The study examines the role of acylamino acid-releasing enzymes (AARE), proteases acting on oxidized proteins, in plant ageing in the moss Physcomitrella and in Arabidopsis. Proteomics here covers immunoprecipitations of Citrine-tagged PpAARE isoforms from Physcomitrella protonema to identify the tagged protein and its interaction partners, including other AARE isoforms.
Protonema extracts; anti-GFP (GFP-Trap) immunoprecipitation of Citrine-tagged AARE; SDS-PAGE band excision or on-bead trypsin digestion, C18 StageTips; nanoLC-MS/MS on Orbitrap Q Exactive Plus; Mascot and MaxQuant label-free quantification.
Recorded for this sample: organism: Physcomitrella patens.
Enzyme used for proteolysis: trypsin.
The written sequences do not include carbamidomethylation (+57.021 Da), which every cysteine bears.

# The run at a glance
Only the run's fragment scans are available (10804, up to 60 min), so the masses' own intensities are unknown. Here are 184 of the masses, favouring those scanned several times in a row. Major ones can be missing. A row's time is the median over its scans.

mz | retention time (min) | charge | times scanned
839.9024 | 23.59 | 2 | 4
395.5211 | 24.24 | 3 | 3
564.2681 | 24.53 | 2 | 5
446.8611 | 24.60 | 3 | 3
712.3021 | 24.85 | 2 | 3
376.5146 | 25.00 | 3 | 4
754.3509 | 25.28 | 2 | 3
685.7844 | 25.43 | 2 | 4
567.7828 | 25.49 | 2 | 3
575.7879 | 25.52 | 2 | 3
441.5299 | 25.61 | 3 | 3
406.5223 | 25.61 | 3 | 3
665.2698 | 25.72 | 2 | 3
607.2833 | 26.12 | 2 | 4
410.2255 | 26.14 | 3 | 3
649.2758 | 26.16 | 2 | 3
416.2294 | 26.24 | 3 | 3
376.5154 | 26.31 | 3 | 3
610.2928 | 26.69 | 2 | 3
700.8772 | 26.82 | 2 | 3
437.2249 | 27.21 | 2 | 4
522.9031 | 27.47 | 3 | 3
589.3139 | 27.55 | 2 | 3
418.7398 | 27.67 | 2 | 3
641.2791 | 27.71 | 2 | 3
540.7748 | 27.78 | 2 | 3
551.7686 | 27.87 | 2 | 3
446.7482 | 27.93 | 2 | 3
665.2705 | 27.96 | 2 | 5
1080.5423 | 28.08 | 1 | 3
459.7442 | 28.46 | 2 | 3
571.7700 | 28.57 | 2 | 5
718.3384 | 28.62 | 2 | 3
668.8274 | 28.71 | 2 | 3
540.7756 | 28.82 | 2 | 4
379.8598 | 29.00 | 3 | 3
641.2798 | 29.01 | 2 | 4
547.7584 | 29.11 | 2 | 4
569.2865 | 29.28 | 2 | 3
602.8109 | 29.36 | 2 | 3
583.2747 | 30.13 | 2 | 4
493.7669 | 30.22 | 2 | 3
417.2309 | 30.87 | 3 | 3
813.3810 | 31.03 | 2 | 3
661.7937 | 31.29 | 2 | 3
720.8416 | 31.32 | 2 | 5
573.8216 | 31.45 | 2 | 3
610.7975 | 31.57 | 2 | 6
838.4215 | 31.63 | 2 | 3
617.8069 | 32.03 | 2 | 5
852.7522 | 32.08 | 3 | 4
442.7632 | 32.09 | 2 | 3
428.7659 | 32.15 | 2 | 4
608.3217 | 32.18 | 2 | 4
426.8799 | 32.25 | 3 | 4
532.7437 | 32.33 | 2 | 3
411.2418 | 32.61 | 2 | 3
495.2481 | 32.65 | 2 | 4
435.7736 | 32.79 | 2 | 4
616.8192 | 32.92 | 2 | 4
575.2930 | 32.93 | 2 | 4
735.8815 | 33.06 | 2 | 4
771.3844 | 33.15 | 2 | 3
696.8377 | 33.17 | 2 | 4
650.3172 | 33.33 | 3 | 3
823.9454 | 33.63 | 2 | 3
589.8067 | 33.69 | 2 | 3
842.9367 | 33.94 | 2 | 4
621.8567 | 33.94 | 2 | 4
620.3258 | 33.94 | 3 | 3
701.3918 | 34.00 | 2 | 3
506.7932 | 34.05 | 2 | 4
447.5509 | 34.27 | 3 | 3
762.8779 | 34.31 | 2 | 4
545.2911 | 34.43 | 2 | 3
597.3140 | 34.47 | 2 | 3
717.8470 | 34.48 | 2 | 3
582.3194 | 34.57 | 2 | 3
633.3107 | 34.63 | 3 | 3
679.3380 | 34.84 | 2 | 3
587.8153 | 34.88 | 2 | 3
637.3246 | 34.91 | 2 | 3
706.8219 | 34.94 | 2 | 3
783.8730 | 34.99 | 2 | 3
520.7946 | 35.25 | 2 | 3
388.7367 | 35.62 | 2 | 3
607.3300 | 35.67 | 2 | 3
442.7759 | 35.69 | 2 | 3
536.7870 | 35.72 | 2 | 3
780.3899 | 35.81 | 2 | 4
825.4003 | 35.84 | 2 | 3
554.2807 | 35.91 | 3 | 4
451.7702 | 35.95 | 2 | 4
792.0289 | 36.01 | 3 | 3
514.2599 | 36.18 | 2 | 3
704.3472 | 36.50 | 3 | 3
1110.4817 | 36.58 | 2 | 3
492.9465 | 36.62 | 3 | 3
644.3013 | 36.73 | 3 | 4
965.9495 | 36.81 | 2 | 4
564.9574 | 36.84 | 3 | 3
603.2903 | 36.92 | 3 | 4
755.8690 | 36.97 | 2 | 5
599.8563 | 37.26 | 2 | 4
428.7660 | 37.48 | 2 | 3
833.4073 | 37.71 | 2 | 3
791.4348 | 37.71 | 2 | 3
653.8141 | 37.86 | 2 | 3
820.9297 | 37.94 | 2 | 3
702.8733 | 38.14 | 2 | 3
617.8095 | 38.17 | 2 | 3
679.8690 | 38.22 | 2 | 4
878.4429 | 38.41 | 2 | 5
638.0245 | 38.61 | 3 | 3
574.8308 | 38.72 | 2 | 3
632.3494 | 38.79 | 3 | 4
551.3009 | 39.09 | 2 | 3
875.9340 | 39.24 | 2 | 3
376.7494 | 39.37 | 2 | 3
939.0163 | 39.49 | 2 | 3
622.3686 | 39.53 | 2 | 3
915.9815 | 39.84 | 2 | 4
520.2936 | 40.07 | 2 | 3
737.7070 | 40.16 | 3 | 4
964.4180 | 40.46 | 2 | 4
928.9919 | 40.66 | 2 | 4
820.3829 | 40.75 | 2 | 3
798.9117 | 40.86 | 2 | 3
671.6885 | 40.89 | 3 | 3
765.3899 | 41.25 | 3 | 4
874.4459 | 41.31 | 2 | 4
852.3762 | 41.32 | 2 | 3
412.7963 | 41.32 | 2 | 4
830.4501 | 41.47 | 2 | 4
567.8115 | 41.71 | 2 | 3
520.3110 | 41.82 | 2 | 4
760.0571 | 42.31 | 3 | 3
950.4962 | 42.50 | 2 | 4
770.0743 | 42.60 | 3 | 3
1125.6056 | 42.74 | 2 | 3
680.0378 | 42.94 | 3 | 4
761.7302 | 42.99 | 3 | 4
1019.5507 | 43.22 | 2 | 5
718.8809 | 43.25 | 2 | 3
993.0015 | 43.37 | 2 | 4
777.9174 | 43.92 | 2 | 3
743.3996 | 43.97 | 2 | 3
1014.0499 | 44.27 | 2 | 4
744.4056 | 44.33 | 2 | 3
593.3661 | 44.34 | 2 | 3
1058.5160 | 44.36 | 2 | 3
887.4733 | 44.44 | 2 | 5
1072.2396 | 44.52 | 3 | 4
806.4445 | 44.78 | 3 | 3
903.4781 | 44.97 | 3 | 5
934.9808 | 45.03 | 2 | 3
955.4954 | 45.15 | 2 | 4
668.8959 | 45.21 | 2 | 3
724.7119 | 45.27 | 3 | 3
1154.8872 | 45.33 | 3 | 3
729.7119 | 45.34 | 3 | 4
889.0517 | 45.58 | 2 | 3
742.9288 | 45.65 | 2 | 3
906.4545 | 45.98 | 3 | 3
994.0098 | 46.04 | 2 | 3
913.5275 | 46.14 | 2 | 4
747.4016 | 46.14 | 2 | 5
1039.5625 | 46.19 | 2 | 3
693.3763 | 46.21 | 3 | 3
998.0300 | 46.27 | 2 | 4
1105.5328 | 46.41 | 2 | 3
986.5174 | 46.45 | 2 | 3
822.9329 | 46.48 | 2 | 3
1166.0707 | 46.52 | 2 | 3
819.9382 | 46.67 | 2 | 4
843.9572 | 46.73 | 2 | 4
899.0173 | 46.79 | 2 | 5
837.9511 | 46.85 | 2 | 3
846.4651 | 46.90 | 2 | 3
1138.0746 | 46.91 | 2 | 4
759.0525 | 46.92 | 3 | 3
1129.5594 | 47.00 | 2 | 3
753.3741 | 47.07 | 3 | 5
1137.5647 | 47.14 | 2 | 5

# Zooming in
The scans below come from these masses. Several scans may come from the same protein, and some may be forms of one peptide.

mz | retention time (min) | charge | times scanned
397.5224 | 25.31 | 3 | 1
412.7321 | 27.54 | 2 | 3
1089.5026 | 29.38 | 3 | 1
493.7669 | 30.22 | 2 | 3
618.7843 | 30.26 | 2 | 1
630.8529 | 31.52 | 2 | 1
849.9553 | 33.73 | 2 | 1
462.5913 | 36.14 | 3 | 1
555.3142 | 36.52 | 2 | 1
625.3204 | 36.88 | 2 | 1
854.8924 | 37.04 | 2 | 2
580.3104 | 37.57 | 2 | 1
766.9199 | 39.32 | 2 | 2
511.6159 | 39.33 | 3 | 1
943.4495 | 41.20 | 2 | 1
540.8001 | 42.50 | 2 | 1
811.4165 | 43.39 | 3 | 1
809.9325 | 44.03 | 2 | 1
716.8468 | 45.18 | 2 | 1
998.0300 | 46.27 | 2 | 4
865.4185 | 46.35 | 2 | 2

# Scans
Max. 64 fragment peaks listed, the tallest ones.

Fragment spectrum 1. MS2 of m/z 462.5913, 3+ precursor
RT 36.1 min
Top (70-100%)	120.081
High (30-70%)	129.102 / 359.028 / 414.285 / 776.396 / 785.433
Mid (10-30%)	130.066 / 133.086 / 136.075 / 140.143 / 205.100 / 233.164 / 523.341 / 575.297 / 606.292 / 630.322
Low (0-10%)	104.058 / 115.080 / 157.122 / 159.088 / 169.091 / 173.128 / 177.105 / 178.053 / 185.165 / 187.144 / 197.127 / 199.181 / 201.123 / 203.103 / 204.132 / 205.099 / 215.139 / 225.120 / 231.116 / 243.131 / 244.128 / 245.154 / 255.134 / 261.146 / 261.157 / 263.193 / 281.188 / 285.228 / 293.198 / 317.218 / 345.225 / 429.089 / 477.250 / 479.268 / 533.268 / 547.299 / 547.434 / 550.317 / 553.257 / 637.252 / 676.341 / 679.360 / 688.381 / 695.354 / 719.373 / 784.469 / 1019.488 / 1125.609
Ranked matches:
1. IFPDKPITMRPA (0.55)
Identified fragments: 120.081 [imm F]; 785.433 [y7]; 233.164 [a2]; 575.297 [y5]; 261.157 [b2]; 688.381 [y6]; 1125.609 [y10]

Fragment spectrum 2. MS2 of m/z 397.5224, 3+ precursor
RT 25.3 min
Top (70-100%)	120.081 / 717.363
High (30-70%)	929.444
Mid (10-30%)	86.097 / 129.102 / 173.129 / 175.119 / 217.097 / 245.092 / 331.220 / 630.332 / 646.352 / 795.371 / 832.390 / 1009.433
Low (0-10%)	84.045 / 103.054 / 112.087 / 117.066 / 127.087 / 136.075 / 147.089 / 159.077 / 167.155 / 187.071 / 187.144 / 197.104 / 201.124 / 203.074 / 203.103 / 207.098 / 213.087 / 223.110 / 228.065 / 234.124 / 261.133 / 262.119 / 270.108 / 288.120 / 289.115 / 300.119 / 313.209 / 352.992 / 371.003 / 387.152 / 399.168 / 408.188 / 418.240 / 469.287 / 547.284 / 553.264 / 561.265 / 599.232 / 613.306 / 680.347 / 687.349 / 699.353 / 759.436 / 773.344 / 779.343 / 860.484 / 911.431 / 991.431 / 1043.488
Ranked matches: no reliable match

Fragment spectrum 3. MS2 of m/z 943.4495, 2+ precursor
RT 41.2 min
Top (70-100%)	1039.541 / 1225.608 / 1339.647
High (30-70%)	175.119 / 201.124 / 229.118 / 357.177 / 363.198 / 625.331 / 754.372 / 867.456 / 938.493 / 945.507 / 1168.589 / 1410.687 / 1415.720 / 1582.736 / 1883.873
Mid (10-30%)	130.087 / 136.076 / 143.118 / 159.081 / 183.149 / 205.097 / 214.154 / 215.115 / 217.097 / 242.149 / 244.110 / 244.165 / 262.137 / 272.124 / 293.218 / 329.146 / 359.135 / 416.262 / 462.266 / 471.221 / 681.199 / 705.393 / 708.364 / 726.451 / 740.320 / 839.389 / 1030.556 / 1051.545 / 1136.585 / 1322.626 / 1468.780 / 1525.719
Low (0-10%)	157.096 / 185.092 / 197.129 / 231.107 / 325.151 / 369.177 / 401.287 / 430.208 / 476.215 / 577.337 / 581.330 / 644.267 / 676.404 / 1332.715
Ranked matches:
1. FGVGDANGETAIEYVTSR (0.99)
Identified fragments: 1225.608 [y11]; 1039.541 [y9]; 1339.647 [y12]; 1410.687 [y13]; 938.493 [y8]; 754.372 [y6]; 201.124 [VT internal]; 625.331 [y5]; 867.456 [y7]; 175.119 [y1]; 1582.736 [y15]; 1168.589 [y10]; 363.198 [y3]; 136.076 [imm Y]; 205.097 [b2]; 462.266 [y4]; 1322.626 [y12-NH3]; 329.146 [GVGD internal]; 1525.719 [y14]; 272.124 [VGD internal]; 157.096 [GV internal]; 476.215 [b5]; 644.267 [b7-NH3]

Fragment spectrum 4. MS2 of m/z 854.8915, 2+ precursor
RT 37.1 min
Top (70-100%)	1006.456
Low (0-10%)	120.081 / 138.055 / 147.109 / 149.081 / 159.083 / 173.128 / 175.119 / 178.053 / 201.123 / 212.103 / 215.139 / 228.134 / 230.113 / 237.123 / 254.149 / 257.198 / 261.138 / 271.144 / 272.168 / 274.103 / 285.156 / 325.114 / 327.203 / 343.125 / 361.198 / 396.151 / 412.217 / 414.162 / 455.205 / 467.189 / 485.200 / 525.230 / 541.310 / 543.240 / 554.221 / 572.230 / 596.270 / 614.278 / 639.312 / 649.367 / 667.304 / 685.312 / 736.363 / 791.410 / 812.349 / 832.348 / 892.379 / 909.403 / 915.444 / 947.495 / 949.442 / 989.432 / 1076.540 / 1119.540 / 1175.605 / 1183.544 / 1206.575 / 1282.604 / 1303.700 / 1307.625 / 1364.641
Ranked matches:
1. AASDGTSLPPGACYWR (0.99)
Identified fragments: 1006.456 [y8]; 1206.575 [y10]; 909.403 [y7]; 989.432 [y8-NH3]; 1119.540 [y9]; 175.119 [y1]; 812.349 [y6]; 1307.625 [y11]; 1364.641 [y12]; 685.312 [b8-H2O]; 572.230 [b7-H2O]; 201.123 [SL internal]; 173.128 [SL-CO internal]; 361.198 [y2]; 485.200 [b6-H2O]; 230.113 [b3]; 212.103 [b3-H2O]; 892.379 [y7-NH3]; 274.103 [ASD internal]

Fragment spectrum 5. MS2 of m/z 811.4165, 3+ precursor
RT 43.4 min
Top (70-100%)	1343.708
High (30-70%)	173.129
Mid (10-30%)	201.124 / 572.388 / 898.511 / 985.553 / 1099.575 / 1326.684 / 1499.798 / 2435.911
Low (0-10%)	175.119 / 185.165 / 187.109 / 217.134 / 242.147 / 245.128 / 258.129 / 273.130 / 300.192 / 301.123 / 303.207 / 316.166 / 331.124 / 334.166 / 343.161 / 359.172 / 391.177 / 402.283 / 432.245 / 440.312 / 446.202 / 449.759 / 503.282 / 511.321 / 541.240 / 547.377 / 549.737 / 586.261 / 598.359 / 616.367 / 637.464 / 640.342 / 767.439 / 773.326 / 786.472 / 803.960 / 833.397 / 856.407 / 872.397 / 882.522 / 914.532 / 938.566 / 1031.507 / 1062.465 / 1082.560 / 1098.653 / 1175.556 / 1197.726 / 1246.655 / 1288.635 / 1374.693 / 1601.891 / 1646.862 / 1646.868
Ranked matches:
1. TVVADNWFGVPFNSPNDAVVKR (0.99)
Identified fragments: 1343.708 [y12]; 173.129 [a2]; 898.511 [y8]; 201.124 [b2]; 985.553 [y9]; 1499.798 [y14]; 1326.684 [y12-NH3]; 572.388 [y5]; 1246.655 [y11]; 175.119 [y1]; 1646.862 [y15]; 300.192 [b3]; 217.134 [PF-CO internal]; 359.172 [PFN internal]; 449.759 [y8²⁺]; 245.128 [PF internal]; 446.202 [PFNS internal]; 1082.560 [y10-NH3]; 1031.507 [y18²⁺]; 402.283 [y3]; 391.177 [WFG internal]
Apparently also in the isolation window: TNDLAGDGTTTSVVLAQGLIAEGVK (3+), giving 331.124 [b3]; 432.245 [y4]; 503.282 [y5]; 616.367 [y6]; 786.472 [y8]; 914.532 [y9]; 1098.653 [y11]; 1197.726 [y12]

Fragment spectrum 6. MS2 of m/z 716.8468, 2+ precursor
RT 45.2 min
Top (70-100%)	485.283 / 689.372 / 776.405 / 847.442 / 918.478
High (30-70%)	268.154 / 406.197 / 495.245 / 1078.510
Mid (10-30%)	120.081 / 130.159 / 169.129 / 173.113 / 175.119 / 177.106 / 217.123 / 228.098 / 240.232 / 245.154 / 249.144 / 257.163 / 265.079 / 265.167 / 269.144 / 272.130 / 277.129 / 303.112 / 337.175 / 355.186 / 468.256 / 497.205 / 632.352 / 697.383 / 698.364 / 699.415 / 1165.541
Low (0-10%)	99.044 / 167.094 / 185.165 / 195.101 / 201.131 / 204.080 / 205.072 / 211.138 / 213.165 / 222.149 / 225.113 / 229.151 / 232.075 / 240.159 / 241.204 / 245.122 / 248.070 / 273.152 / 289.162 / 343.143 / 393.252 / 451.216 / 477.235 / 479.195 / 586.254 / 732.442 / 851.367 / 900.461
Ranked matches: no peptide assigned

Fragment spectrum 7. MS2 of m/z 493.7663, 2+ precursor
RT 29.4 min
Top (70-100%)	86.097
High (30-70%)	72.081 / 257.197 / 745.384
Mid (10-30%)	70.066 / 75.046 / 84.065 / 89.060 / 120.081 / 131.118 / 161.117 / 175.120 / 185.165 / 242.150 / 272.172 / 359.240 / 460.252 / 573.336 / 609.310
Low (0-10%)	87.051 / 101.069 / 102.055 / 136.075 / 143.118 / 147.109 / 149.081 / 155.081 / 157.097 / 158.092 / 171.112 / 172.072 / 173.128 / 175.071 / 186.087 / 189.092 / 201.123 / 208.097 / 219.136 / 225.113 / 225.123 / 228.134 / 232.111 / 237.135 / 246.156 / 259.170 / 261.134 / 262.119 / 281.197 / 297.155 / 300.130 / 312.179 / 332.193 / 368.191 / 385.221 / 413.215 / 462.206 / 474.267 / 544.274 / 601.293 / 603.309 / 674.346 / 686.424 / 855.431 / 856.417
Ranked matches:
1. LQAAEDLAR (0.99)
Identified fragments: 86.097 [imm L/I]; 745.384 [y7]; 175.120 [y1]; 242.150 [b2]; 359.240 [y3]; 855.431 [y8-H2O]; 674.346 [y6]; 474.267 [y4]; 101.069 [imm Q]; 225.123 [b2-NH3]; 603.309 [y5]; 102.055 [imm E]; 158.092 [y1-NH3]; 246.156 [y2]; 856.417 [y8-NH3]

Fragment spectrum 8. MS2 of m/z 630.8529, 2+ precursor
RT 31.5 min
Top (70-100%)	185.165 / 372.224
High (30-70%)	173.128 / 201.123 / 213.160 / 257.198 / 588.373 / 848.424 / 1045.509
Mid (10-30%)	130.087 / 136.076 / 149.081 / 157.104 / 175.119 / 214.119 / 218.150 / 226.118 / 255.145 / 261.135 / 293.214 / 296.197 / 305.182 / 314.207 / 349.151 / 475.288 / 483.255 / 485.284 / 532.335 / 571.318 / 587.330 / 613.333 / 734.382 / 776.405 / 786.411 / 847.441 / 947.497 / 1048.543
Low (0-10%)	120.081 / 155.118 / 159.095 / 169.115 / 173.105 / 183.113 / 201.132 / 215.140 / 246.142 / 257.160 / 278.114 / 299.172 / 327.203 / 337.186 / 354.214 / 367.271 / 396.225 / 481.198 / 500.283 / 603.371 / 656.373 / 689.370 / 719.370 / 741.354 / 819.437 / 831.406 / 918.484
Ranked matches:
1. VLTVNYAQPQK (0.99)
Identified fragments: 372.224 [y3]; 185.165 [a2]; 848.424 [y7]; 213.160 [b2]; 296.197 [b3-H2O]; 1048.543 [y9]; 734.382 [y6]; 483.255 [y4-NH3]; 314.207 [b3]; 130.087 [y1-NH3]; 571.318 [y5]; 136.076 [imm Y]; 947.497 [y8]; 349.151 [NYA internal]; 831.406 [y7-NH3]; 257.160 [y2-H2O]; 500.283 [y4]; 354.214 [y3-H2O]

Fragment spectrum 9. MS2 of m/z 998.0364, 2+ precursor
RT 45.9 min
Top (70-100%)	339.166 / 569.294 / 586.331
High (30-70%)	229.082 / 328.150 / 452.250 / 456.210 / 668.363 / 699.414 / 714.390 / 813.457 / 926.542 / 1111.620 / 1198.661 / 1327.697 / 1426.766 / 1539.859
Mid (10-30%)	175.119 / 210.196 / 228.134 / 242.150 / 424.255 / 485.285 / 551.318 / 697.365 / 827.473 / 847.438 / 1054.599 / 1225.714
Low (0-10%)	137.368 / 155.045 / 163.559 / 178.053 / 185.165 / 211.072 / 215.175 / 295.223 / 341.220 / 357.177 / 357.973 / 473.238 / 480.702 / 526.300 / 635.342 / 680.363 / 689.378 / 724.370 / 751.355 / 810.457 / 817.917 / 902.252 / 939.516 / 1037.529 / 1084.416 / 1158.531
Ranked matches: no confident match

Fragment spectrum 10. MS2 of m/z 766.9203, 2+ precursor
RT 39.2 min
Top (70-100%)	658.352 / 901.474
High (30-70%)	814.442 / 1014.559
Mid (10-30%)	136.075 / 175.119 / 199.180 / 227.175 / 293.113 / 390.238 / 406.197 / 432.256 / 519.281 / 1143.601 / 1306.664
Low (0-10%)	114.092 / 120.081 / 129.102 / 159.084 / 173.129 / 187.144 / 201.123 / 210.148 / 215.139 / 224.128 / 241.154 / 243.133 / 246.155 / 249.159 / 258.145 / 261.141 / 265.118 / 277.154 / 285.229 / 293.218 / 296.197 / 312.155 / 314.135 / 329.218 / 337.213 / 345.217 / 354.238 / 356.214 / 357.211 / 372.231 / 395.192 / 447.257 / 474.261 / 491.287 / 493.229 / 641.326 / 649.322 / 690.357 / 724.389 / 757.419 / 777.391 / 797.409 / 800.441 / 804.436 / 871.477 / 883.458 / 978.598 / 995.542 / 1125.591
Ranked matches:
1. ILYEISGVPESVAR (0.99)
Identified fragments: 901.474 [y9]; 658.352 [y6]; 1014.559 [y10]; 814.442 [y8]; 227.175 [b2]; 1143.601 [y11]; 199.180 [a2]; 293.113 [YE internal]; 136.075 [imm Y]; 1306.664 [y12]; 406.197 [LYE internal]; 519.281 [b4]; 175.119 [y1]; 432.256 [y4]; 390.238 [b3]; 265.118 [YE-CO internal]; 757.419 [y7]; 641.326 [y6-NH3]; 277.154 [LY internal]; 249.159 [LY-CO internal]; 491.287 [a4]; 243.133 [EI internal]; 201.123 [IS internal]; 258.145 [ISG internal]; 372.231 [b3-H2O]; 1125.591 [y11-H2O]; 883.458 [y9-H2O]; 215.139 [EI-CO internal]; 173.129 [IS-CO internal]; 246.155 [y2]; 797.409 [y8-NH3]; 493.229 [YEIS internal]; 314.135 [PES internal]; 357.211 [ISGV internal]

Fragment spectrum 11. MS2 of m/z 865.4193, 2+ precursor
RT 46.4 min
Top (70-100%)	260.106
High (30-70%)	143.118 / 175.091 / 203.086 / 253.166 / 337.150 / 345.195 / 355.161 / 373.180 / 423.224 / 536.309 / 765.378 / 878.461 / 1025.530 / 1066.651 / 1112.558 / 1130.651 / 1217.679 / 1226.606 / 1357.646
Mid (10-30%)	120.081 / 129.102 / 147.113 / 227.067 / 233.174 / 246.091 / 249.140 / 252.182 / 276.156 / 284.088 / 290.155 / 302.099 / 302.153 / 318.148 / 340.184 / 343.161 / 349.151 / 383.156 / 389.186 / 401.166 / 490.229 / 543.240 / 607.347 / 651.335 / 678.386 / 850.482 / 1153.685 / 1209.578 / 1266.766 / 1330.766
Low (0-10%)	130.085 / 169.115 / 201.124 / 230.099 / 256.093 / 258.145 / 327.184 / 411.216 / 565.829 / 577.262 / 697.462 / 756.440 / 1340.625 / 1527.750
Ranked matches:
1. AMGIMNSFINDIFEK (0.99)
Identified fragments: 260.106 [b3]; 203.086 [b2]; 1357.646 [y11]; 1226.606 [y10]; 765.378 [y6]; 175.091 [a2]; 1112.558 [y9]; 423.224 [y3]; 1025.530 [y8]; 878.461 [y7]; 536.309 [y4]; 120.081 [imm F]; 343.161 [IND internal]; 129.102 [y1-H2O]; 147.113 [y1]; 651.335 [y5]; 1209.578 [y10-NH3]; 302.153 [MGI internal]; 490.229 [FIND internal]; 349.151 [NSF internal]; 246.091 [MN internal]; 276.156 [y2]; 1527.750 [y13]; 130.085 [y1-NH3]; 1340.625 [y11-NH3]; 258.145 [y2-H2O]

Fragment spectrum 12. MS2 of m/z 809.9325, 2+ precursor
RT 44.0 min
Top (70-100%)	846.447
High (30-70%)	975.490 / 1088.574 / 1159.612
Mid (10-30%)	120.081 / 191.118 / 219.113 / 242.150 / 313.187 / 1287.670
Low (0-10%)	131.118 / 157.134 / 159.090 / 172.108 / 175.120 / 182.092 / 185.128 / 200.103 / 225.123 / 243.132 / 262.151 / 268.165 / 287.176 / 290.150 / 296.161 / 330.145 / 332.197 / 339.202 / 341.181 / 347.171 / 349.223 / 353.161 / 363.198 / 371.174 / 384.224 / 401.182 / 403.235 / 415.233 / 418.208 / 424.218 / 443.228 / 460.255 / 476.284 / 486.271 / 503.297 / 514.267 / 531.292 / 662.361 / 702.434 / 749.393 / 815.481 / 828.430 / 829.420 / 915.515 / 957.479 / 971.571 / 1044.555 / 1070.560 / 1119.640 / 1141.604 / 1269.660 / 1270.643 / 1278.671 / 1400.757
Ranked matches:
1. FALQALEPSWITSR (0.99)
Identified fragments: 846.447 [y7]; 1159.612 [y10]; 1088.574 [y9]; 975.490 [y8]; 219.113 [b2]; 1287.670 [y11]; 242.150 [LQ internal]; 120.081 [imm F]; 313.187 [ALQ internal]; 191.118 [a2]; 332.197 [b3]; 1270.643 [y11-NH3]; 957.479 [y8-H2O]; 384.224 [ALQA internal]; 363.198 [y3]; 828.430 [y7-H2O]; 531.292 [b5]; 175.120 [y1]; 1269.660 [y11-H2O]; 185.128 [AL internal]; 200.103 [QA internal]; 476.284 [y4]; 443.228 [b4-NH3]; 460.255 [b4]; 1400.757 [y12]; 225.123 [LE-H2O internal]; 157.134 [AL-CO internal]; 749.393 [y6]; 371.174 [PSW internal]; 662.361 [y5]; 514.267 [b5-NH3]; 829.420 [y7-NH3]; 1141.604 [y10-H2O]; 159.090 [imm W]; 503.297 [a5]; 172.108 [QA-CO internal]; 262.151 [y2]; 353.161 [PSW-H2O internal]; 1070.560 [y9-H2O]; 243.132 [LE internal]

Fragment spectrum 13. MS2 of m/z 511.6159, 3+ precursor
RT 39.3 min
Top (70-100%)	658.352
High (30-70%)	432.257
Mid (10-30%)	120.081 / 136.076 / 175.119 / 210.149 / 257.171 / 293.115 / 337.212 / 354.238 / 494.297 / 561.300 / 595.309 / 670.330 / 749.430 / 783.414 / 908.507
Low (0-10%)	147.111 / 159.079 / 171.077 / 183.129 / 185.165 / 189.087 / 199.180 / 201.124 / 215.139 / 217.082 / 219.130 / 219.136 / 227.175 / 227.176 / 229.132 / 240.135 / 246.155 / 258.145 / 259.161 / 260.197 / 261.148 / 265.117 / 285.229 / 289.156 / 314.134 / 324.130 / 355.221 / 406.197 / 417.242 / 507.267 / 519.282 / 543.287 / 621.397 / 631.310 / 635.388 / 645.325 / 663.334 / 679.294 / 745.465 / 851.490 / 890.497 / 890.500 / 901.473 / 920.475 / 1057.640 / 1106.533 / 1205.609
The same neutral mass as scan 10, at another charge and at about the same time. Shared peaks include scan 10's b2, b4, y1, y2, y4, y6 and y9.
Ranked matches:
1. ILYEISGVPESVAR (0.99)
Identified fragments: 658.352 [y6]; 432.257 [y4]; 561.300 [y5]; 175.119 [y1]; 136.076 [imm Y]; 199.180 [a2]; 227.175 [b2]; 229.132 [y2-NH3]; 519.282 [b4]; 406.197 [LYE internal]; 901.473 [y9]; 314.134 [PES internal]; 645.325 [y12-NH3²⁺]; 258.145 [ISG internal]; 543.287 [y5-H2O]; 246.155 [y2]; 240.135 [ISG-H2O internal]

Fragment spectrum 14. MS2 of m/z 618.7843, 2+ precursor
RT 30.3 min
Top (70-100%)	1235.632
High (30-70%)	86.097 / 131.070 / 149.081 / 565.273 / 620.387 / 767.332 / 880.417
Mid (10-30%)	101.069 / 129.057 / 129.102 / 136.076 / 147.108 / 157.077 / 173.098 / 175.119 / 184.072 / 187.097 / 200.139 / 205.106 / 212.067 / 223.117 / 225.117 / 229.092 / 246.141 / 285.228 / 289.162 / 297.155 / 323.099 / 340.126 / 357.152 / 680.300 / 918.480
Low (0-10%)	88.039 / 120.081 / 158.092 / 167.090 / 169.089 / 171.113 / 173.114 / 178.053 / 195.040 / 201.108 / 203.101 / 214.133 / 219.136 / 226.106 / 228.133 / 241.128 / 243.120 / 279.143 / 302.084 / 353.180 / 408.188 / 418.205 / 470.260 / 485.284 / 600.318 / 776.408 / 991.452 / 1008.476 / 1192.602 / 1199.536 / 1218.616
Ranked matches:
1. NNQISDFENR (0.99)
Identified fragments: 767.332 [y6]; 86.097 [imm L/I]; 565.273 [y4]; 880.417 [y7]; 175.119 [y1]; 229.092 [b2]; 357.152 [b3]; 212.067 [b2-NH3]; 289.162 [y2]; 340.126 [b3-NH3]; 680.300 [y5]; 120.081 [imm F]; 1008.476 [y8]; 991.452 [y8-NH3]; 418.205 [y3]; 88.039 [imm D]; 158.092 [y1-NH3]

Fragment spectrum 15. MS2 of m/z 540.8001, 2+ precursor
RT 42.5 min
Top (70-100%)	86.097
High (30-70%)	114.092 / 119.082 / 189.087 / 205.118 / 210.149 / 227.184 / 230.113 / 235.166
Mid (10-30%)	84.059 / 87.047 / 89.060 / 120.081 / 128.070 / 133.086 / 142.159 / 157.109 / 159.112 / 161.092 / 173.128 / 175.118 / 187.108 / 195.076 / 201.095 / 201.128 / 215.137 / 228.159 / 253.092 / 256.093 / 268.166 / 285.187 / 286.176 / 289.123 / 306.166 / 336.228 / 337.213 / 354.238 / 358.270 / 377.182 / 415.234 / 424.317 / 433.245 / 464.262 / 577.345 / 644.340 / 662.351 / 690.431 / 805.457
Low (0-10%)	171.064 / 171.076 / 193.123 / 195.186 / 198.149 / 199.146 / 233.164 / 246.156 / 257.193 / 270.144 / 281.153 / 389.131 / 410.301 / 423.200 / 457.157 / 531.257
Ranked matches:
1. TQFITAITSV (0.99)
Identified fragments: 86.097 [imm L/I]; 205.118 [y2]; 230.113 [b2]; 377.182 [b3]; 120.081 [imm F]; 644.340 [b6-H2O]; 662.351 [b6]; 433.245 [FITA internal]; 268.166 [ITA-H2O internal]; 187.108 [y2-H2O]; 306.166 [y3]; 286.176 [ITA internal]

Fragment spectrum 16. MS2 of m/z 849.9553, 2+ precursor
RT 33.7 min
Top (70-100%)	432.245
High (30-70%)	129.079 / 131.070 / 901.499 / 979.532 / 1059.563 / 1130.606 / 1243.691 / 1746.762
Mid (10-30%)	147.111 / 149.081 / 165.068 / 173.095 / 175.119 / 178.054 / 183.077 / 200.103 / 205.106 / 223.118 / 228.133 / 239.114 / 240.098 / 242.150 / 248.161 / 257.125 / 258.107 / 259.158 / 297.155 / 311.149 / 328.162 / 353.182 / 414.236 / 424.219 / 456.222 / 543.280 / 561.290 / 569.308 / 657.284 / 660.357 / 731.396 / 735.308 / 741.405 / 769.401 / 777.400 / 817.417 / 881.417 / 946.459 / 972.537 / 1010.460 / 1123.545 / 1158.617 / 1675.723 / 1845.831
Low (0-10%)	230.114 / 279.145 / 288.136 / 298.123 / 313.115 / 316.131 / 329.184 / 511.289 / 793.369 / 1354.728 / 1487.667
Ranked matches:
1. AQQQLASAGLAVEPSTK (0.99)
Identified fragments: 432.245 [y4]; 1059.563 [y11]; 1130.606 [y12]; 901.499 [y9]; 1243.691 [y13]; 200.103 [b2]; 257.125 [QQ internal]; 543.280 [y5-H2O]; 731.396 [y7]; 561.290 [y5]; 972.537 [y10]; 328.162 [b3]; 660.357 [y6]; 147.111 [y1]; 183.077 [b2-NH3]; 741.405 [y15-H2O²⁺]; 569.308 [b5]; 248.161 [y2]; 414.236 [y4-H2O]; 456.222 [b4]; 242.150 [QL internal]; 1354.728 [y14-NH3]; 230.114 [ASA internal]; 329.184 [SAGL internal]

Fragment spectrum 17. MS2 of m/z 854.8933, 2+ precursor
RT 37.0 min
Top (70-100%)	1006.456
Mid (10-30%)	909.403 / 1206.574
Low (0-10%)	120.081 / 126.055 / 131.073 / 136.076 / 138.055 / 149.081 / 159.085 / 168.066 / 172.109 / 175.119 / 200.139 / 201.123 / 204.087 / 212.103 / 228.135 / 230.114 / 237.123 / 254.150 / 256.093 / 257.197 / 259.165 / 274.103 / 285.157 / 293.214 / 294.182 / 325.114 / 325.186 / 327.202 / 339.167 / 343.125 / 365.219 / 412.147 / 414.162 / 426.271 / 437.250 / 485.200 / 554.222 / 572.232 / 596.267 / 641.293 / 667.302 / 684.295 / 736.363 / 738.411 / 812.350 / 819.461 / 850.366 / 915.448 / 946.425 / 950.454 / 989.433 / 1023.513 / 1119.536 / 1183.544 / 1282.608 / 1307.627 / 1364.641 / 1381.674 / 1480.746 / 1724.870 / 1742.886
The same precursor as scan 4 and at about the same time. The peaks in common include that scan's y1, y6, y7, y8, y9, y10, y11 and y12.
Ranked matches:
1. AASDGTSLPPGACYWR (0.99)
Identified fragments: 1006.456 [y8]; 909.403 [y7]; 1206.574 [y10]; 1119.536 [y9]; 989.433 [y8-NH3]; 175.119 [y1]; 812.350 [y6]; 684.295 [y4]; 136.076 [imm Y]; 1307.627 [y11]; 201.123 [SL internal]; 212.103 [b3-H2O]; 365.219 [LPPG internal]; 572.232 [b7-H2O]; 230.114 [b3]; 1364.641 [y12]; 274.103 [ASD internal]; 256.093 [ASD-H2O internal]; 485.200 [b6-H2O]

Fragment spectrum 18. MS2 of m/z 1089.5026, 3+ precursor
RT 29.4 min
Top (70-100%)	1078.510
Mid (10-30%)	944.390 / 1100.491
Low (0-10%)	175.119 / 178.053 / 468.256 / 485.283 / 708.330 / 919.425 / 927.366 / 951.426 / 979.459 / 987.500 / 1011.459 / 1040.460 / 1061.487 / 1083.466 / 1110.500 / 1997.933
Ranked matches: unidentified

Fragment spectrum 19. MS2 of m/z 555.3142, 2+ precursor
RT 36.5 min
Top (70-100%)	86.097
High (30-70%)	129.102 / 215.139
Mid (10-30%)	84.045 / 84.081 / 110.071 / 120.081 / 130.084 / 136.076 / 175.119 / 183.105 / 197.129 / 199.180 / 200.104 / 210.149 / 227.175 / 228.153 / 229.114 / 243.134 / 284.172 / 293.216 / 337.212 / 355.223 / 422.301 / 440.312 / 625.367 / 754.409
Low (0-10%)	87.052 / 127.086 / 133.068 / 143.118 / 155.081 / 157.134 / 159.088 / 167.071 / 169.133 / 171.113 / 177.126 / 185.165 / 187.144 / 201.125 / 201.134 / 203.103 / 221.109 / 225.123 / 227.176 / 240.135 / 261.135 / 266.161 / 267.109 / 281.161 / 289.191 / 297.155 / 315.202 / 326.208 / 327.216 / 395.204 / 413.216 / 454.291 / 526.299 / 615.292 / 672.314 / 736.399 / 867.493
Ranked matches:
1. ELLEVIEHK (0.99)
Identified fragments: 86.097 [imm L/I]; 215.139 [a2]; 129.102 [y1-H2O]; 84.081 [imm K-NH3]; 243.134 [b2]; 284.172 [y2]; 625.367 [y5]; 110.071 [imm H]; 130.084 [y1-NH3]; 84.045 [imm E-H2O]; 754.409 [y6]; 526.299 [y4]; 867.493 [y7]; 266.161 [y2-H2O]; 413.216 [y3]; 225.123 [b2-H2O]; 736.399 [y6-H2O]; 395.204 [y3-H2O]

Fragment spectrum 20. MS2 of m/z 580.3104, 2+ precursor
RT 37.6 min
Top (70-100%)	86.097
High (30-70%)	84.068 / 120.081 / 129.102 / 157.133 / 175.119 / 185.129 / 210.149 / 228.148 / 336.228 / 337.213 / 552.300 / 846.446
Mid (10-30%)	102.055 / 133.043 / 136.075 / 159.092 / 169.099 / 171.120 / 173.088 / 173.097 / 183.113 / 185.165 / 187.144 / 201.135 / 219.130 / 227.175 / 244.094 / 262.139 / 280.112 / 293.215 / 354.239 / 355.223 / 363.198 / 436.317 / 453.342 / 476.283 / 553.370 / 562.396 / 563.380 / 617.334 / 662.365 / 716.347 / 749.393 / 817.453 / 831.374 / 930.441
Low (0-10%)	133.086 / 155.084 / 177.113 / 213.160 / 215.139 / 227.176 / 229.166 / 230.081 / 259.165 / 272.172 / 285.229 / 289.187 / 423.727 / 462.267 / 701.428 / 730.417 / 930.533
Compared with scan 12, the neutral mass is about 459.24 Da lighter. Shared peaks include scan 12's y1, y3, y4, y5, y6 and y7.
Ranked matches:
1. ALEPSWITSR (0.99)
Identified fragments: 86.097 [imm L/I]; 846.446 [y7]; 157.133 [a2]; 175.119 [y1]; 185.129 [b2]; 159.092 [imm W]; 102.055 [imm E]; 476.283 [y4]; 662.365 [y5]; 363.198 [y3]; 749.393 [y6]; 423.727 [y7²⁺]

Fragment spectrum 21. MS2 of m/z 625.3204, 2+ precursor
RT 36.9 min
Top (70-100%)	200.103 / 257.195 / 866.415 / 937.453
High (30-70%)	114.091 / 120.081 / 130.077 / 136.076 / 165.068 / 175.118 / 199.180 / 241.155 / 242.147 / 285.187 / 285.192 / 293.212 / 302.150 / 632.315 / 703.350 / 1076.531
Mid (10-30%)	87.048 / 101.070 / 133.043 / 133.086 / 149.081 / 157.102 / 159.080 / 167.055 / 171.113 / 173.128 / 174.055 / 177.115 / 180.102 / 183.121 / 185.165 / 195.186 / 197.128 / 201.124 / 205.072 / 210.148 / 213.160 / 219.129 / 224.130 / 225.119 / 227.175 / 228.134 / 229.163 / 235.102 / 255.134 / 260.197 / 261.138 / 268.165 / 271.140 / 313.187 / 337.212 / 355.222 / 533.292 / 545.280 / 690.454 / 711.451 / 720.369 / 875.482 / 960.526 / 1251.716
Ranked matches:
1. AAGLAYASSRPW (0.99)
Identified fragments: 866.415 [y7]; 937.453 [y8]; 200.103 [b3]; 703.350 [y6]; 632.315 [y5]; 136.076 [imm Y]; 285.192 [a4]; 302.150 [y2]; 313.187 [b4]; 545.280 [y4]

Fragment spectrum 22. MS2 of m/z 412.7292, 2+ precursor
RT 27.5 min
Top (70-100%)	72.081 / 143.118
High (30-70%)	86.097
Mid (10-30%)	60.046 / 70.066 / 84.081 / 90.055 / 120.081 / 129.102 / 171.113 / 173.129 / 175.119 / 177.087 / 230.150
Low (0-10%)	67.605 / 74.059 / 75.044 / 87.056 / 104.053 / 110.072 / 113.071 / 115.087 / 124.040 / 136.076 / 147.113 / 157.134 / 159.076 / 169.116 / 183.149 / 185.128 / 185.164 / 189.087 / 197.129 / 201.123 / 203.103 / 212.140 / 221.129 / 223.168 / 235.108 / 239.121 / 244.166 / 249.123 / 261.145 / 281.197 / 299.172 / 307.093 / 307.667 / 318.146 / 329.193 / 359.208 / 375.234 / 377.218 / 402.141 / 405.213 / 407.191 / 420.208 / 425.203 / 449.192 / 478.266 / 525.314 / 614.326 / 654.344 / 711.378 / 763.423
Ranked matches:
1. AVTKFTSA (0.60)
Identified fragments: 143.118 [a2]; 72.081 [imm V]; 171.113 [b2]; 230.150 [TK internal]; 84.081 [imm K-NH3]; 120.081 [imm F]; 90.055 [y1]; 173.129 [VT-CO internal]; 177.087 [y2]; 377.218 [TKF internal]; 74.059 [imm T]; 201.123 [VT internal]; 249.123 [FT internal]; 359.208 [TKF-H2O internal]; 478.266 [TKFT internal]; 159.076 [y2-H2O]; 212.140 [TK-H2O internal]; 654.344 [y6]; 221.129 [FT-CO internal]; 425.203 [y4]; 244.166 [a3]; 407.191 [y4-H2O]; 189.087 [TS internal]

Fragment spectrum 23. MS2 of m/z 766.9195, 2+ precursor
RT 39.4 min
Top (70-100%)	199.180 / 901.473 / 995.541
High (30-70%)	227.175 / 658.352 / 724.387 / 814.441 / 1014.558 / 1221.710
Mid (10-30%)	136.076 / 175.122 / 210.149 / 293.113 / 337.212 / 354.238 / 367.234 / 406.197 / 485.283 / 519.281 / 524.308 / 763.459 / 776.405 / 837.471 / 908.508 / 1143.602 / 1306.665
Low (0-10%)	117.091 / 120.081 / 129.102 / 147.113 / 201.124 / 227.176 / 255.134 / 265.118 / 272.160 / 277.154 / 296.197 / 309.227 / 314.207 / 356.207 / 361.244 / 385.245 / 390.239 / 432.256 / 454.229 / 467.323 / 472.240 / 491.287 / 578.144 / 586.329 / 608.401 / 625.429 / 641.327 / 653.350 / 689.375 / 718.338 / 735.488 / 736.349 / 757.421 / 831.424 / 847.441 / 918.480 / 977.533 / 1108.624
The same neutral mass as scan 13, in a different charge state and at about the same time. The peaks in common include scan 13's b2, b4, y4, y6 and y9.
Ranked matches:
1. ILYEISGVPESVAR (0.99)
Identified fragments: 199.180 [a2]; 901.473 [y9]; 658.352 [y6]; 227.175 [b2]; 1014.558 [y10]; 814.441 [y8]; 136.076 [imm Y]; 293.113 [YE internal]; 1143.602 [y11]; 1306.665 [y12]; 406.197 [LYE internal]; 519.281 [b4]; 265.118 [YE-CO internal]; 432.256 [y4]; 757.421 [y7]; 390.239 [b3]; 491.287 [a4]; 277.154 [LY internal]; 201.124 [IS internal]; 641.327 [y6-NH3]

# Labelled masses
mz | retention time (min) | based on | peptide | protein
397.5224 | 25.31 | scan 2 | unlabelled | -
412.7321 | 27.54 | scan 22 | AVTKFTSA (uncertain) | Histone H2B (A9SNM2), if the peptide is right
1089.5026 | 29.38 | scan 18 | unlabelled | -
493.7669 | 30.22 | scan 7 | LQAAEDLAR | Uncharacterized protein (A0A2K1K6J9)
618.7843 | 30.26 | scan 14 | NNQISDFENR | Uncharacterized protein (A0A2K1K6J9)
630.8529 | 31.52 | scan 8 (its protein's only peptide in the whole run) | VLTVNYAQPQK | RRM domain-containing protein (A9RI46) (rests on one peptide)
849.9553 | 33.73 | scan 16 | AQQQLASAGLAVEPSTK | Uncharacterized protein (A0A2K1K6J9)
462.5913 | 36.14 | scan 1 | IFPDKPITMRPA (uncertain) | rpl16, if the peptide is right
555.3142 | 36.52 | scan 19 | ELLEVIEHK | Uncharacterized protein (A0A2K1K6J9)
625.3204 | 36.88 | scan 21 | AAGLAYASSRPW | SMP-30/Gluconolactonase/LRE-like region domain-containing protein (A0A2K1KQD2)
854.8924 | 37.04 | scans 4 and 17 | AASDGTSLPPGACYWR | SMP-30/Gluconolactonase/LRE-like region domain-containing protein (A0A2K1KQD2)
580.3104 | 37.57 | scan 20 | ALEPSWITSR | rpl16
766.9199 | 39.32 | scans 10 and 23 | ILYEISGVPESVAR | rpl16
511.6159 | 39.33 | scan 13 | ILYEISGVPESVAR | rpl16
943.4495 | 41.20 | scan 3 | FGVGDANGETAIEYVTSR | Uncharacterized protein (A0A2K1K6J9)
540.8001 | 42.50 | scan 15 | TQFITAITSV | rpl16
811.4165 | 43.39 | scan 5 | TVVADNWFGVPFNSPNDAVVKR | SMP-30/Gluconolactonase/LRE-like region domain-containing protein (A0A2K1KQD2)
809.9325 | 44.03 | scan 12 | FALQALEPSWITSR | rpl16
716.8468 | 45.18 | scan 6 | unlabelled | -
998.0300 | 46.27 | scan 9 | unlabelled | -
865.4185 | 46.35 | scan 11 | AMGIMNSFINDIFEK | Histone H2B (A9SNM2)

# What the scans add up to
- Scans 3, 7, 14, 16 and 19: 5 peptides of Uncharacterized protein (LOC112285301, A0A2K1K6J9, Physcomitrium patens). These scans cover residues 125-133, 533-550, 772-780, 1414-1423 and 1584-1600 of its 2355 residues.
- Scans 4, 5, 17 and 21: 3 peptides of SMP-30/Gluconolactonase/LRE-like region domain-containing protein (LOC112281902, A0A2K1KQD2, Physcomitrium patens). These scans cover residues 24-39, 173-194 and 375-386 of its 386 residues.
- Scans 10, 12, 13, 15, 20 and 23: 4 peptides of Large ribosomal subunit protein uL16c (rpl16, Q6YXK9, Physcomitrium patens). These scans cover residues 32-45, 102-115 and 129-138 of its 138 residues. Scan 1 may belong here too.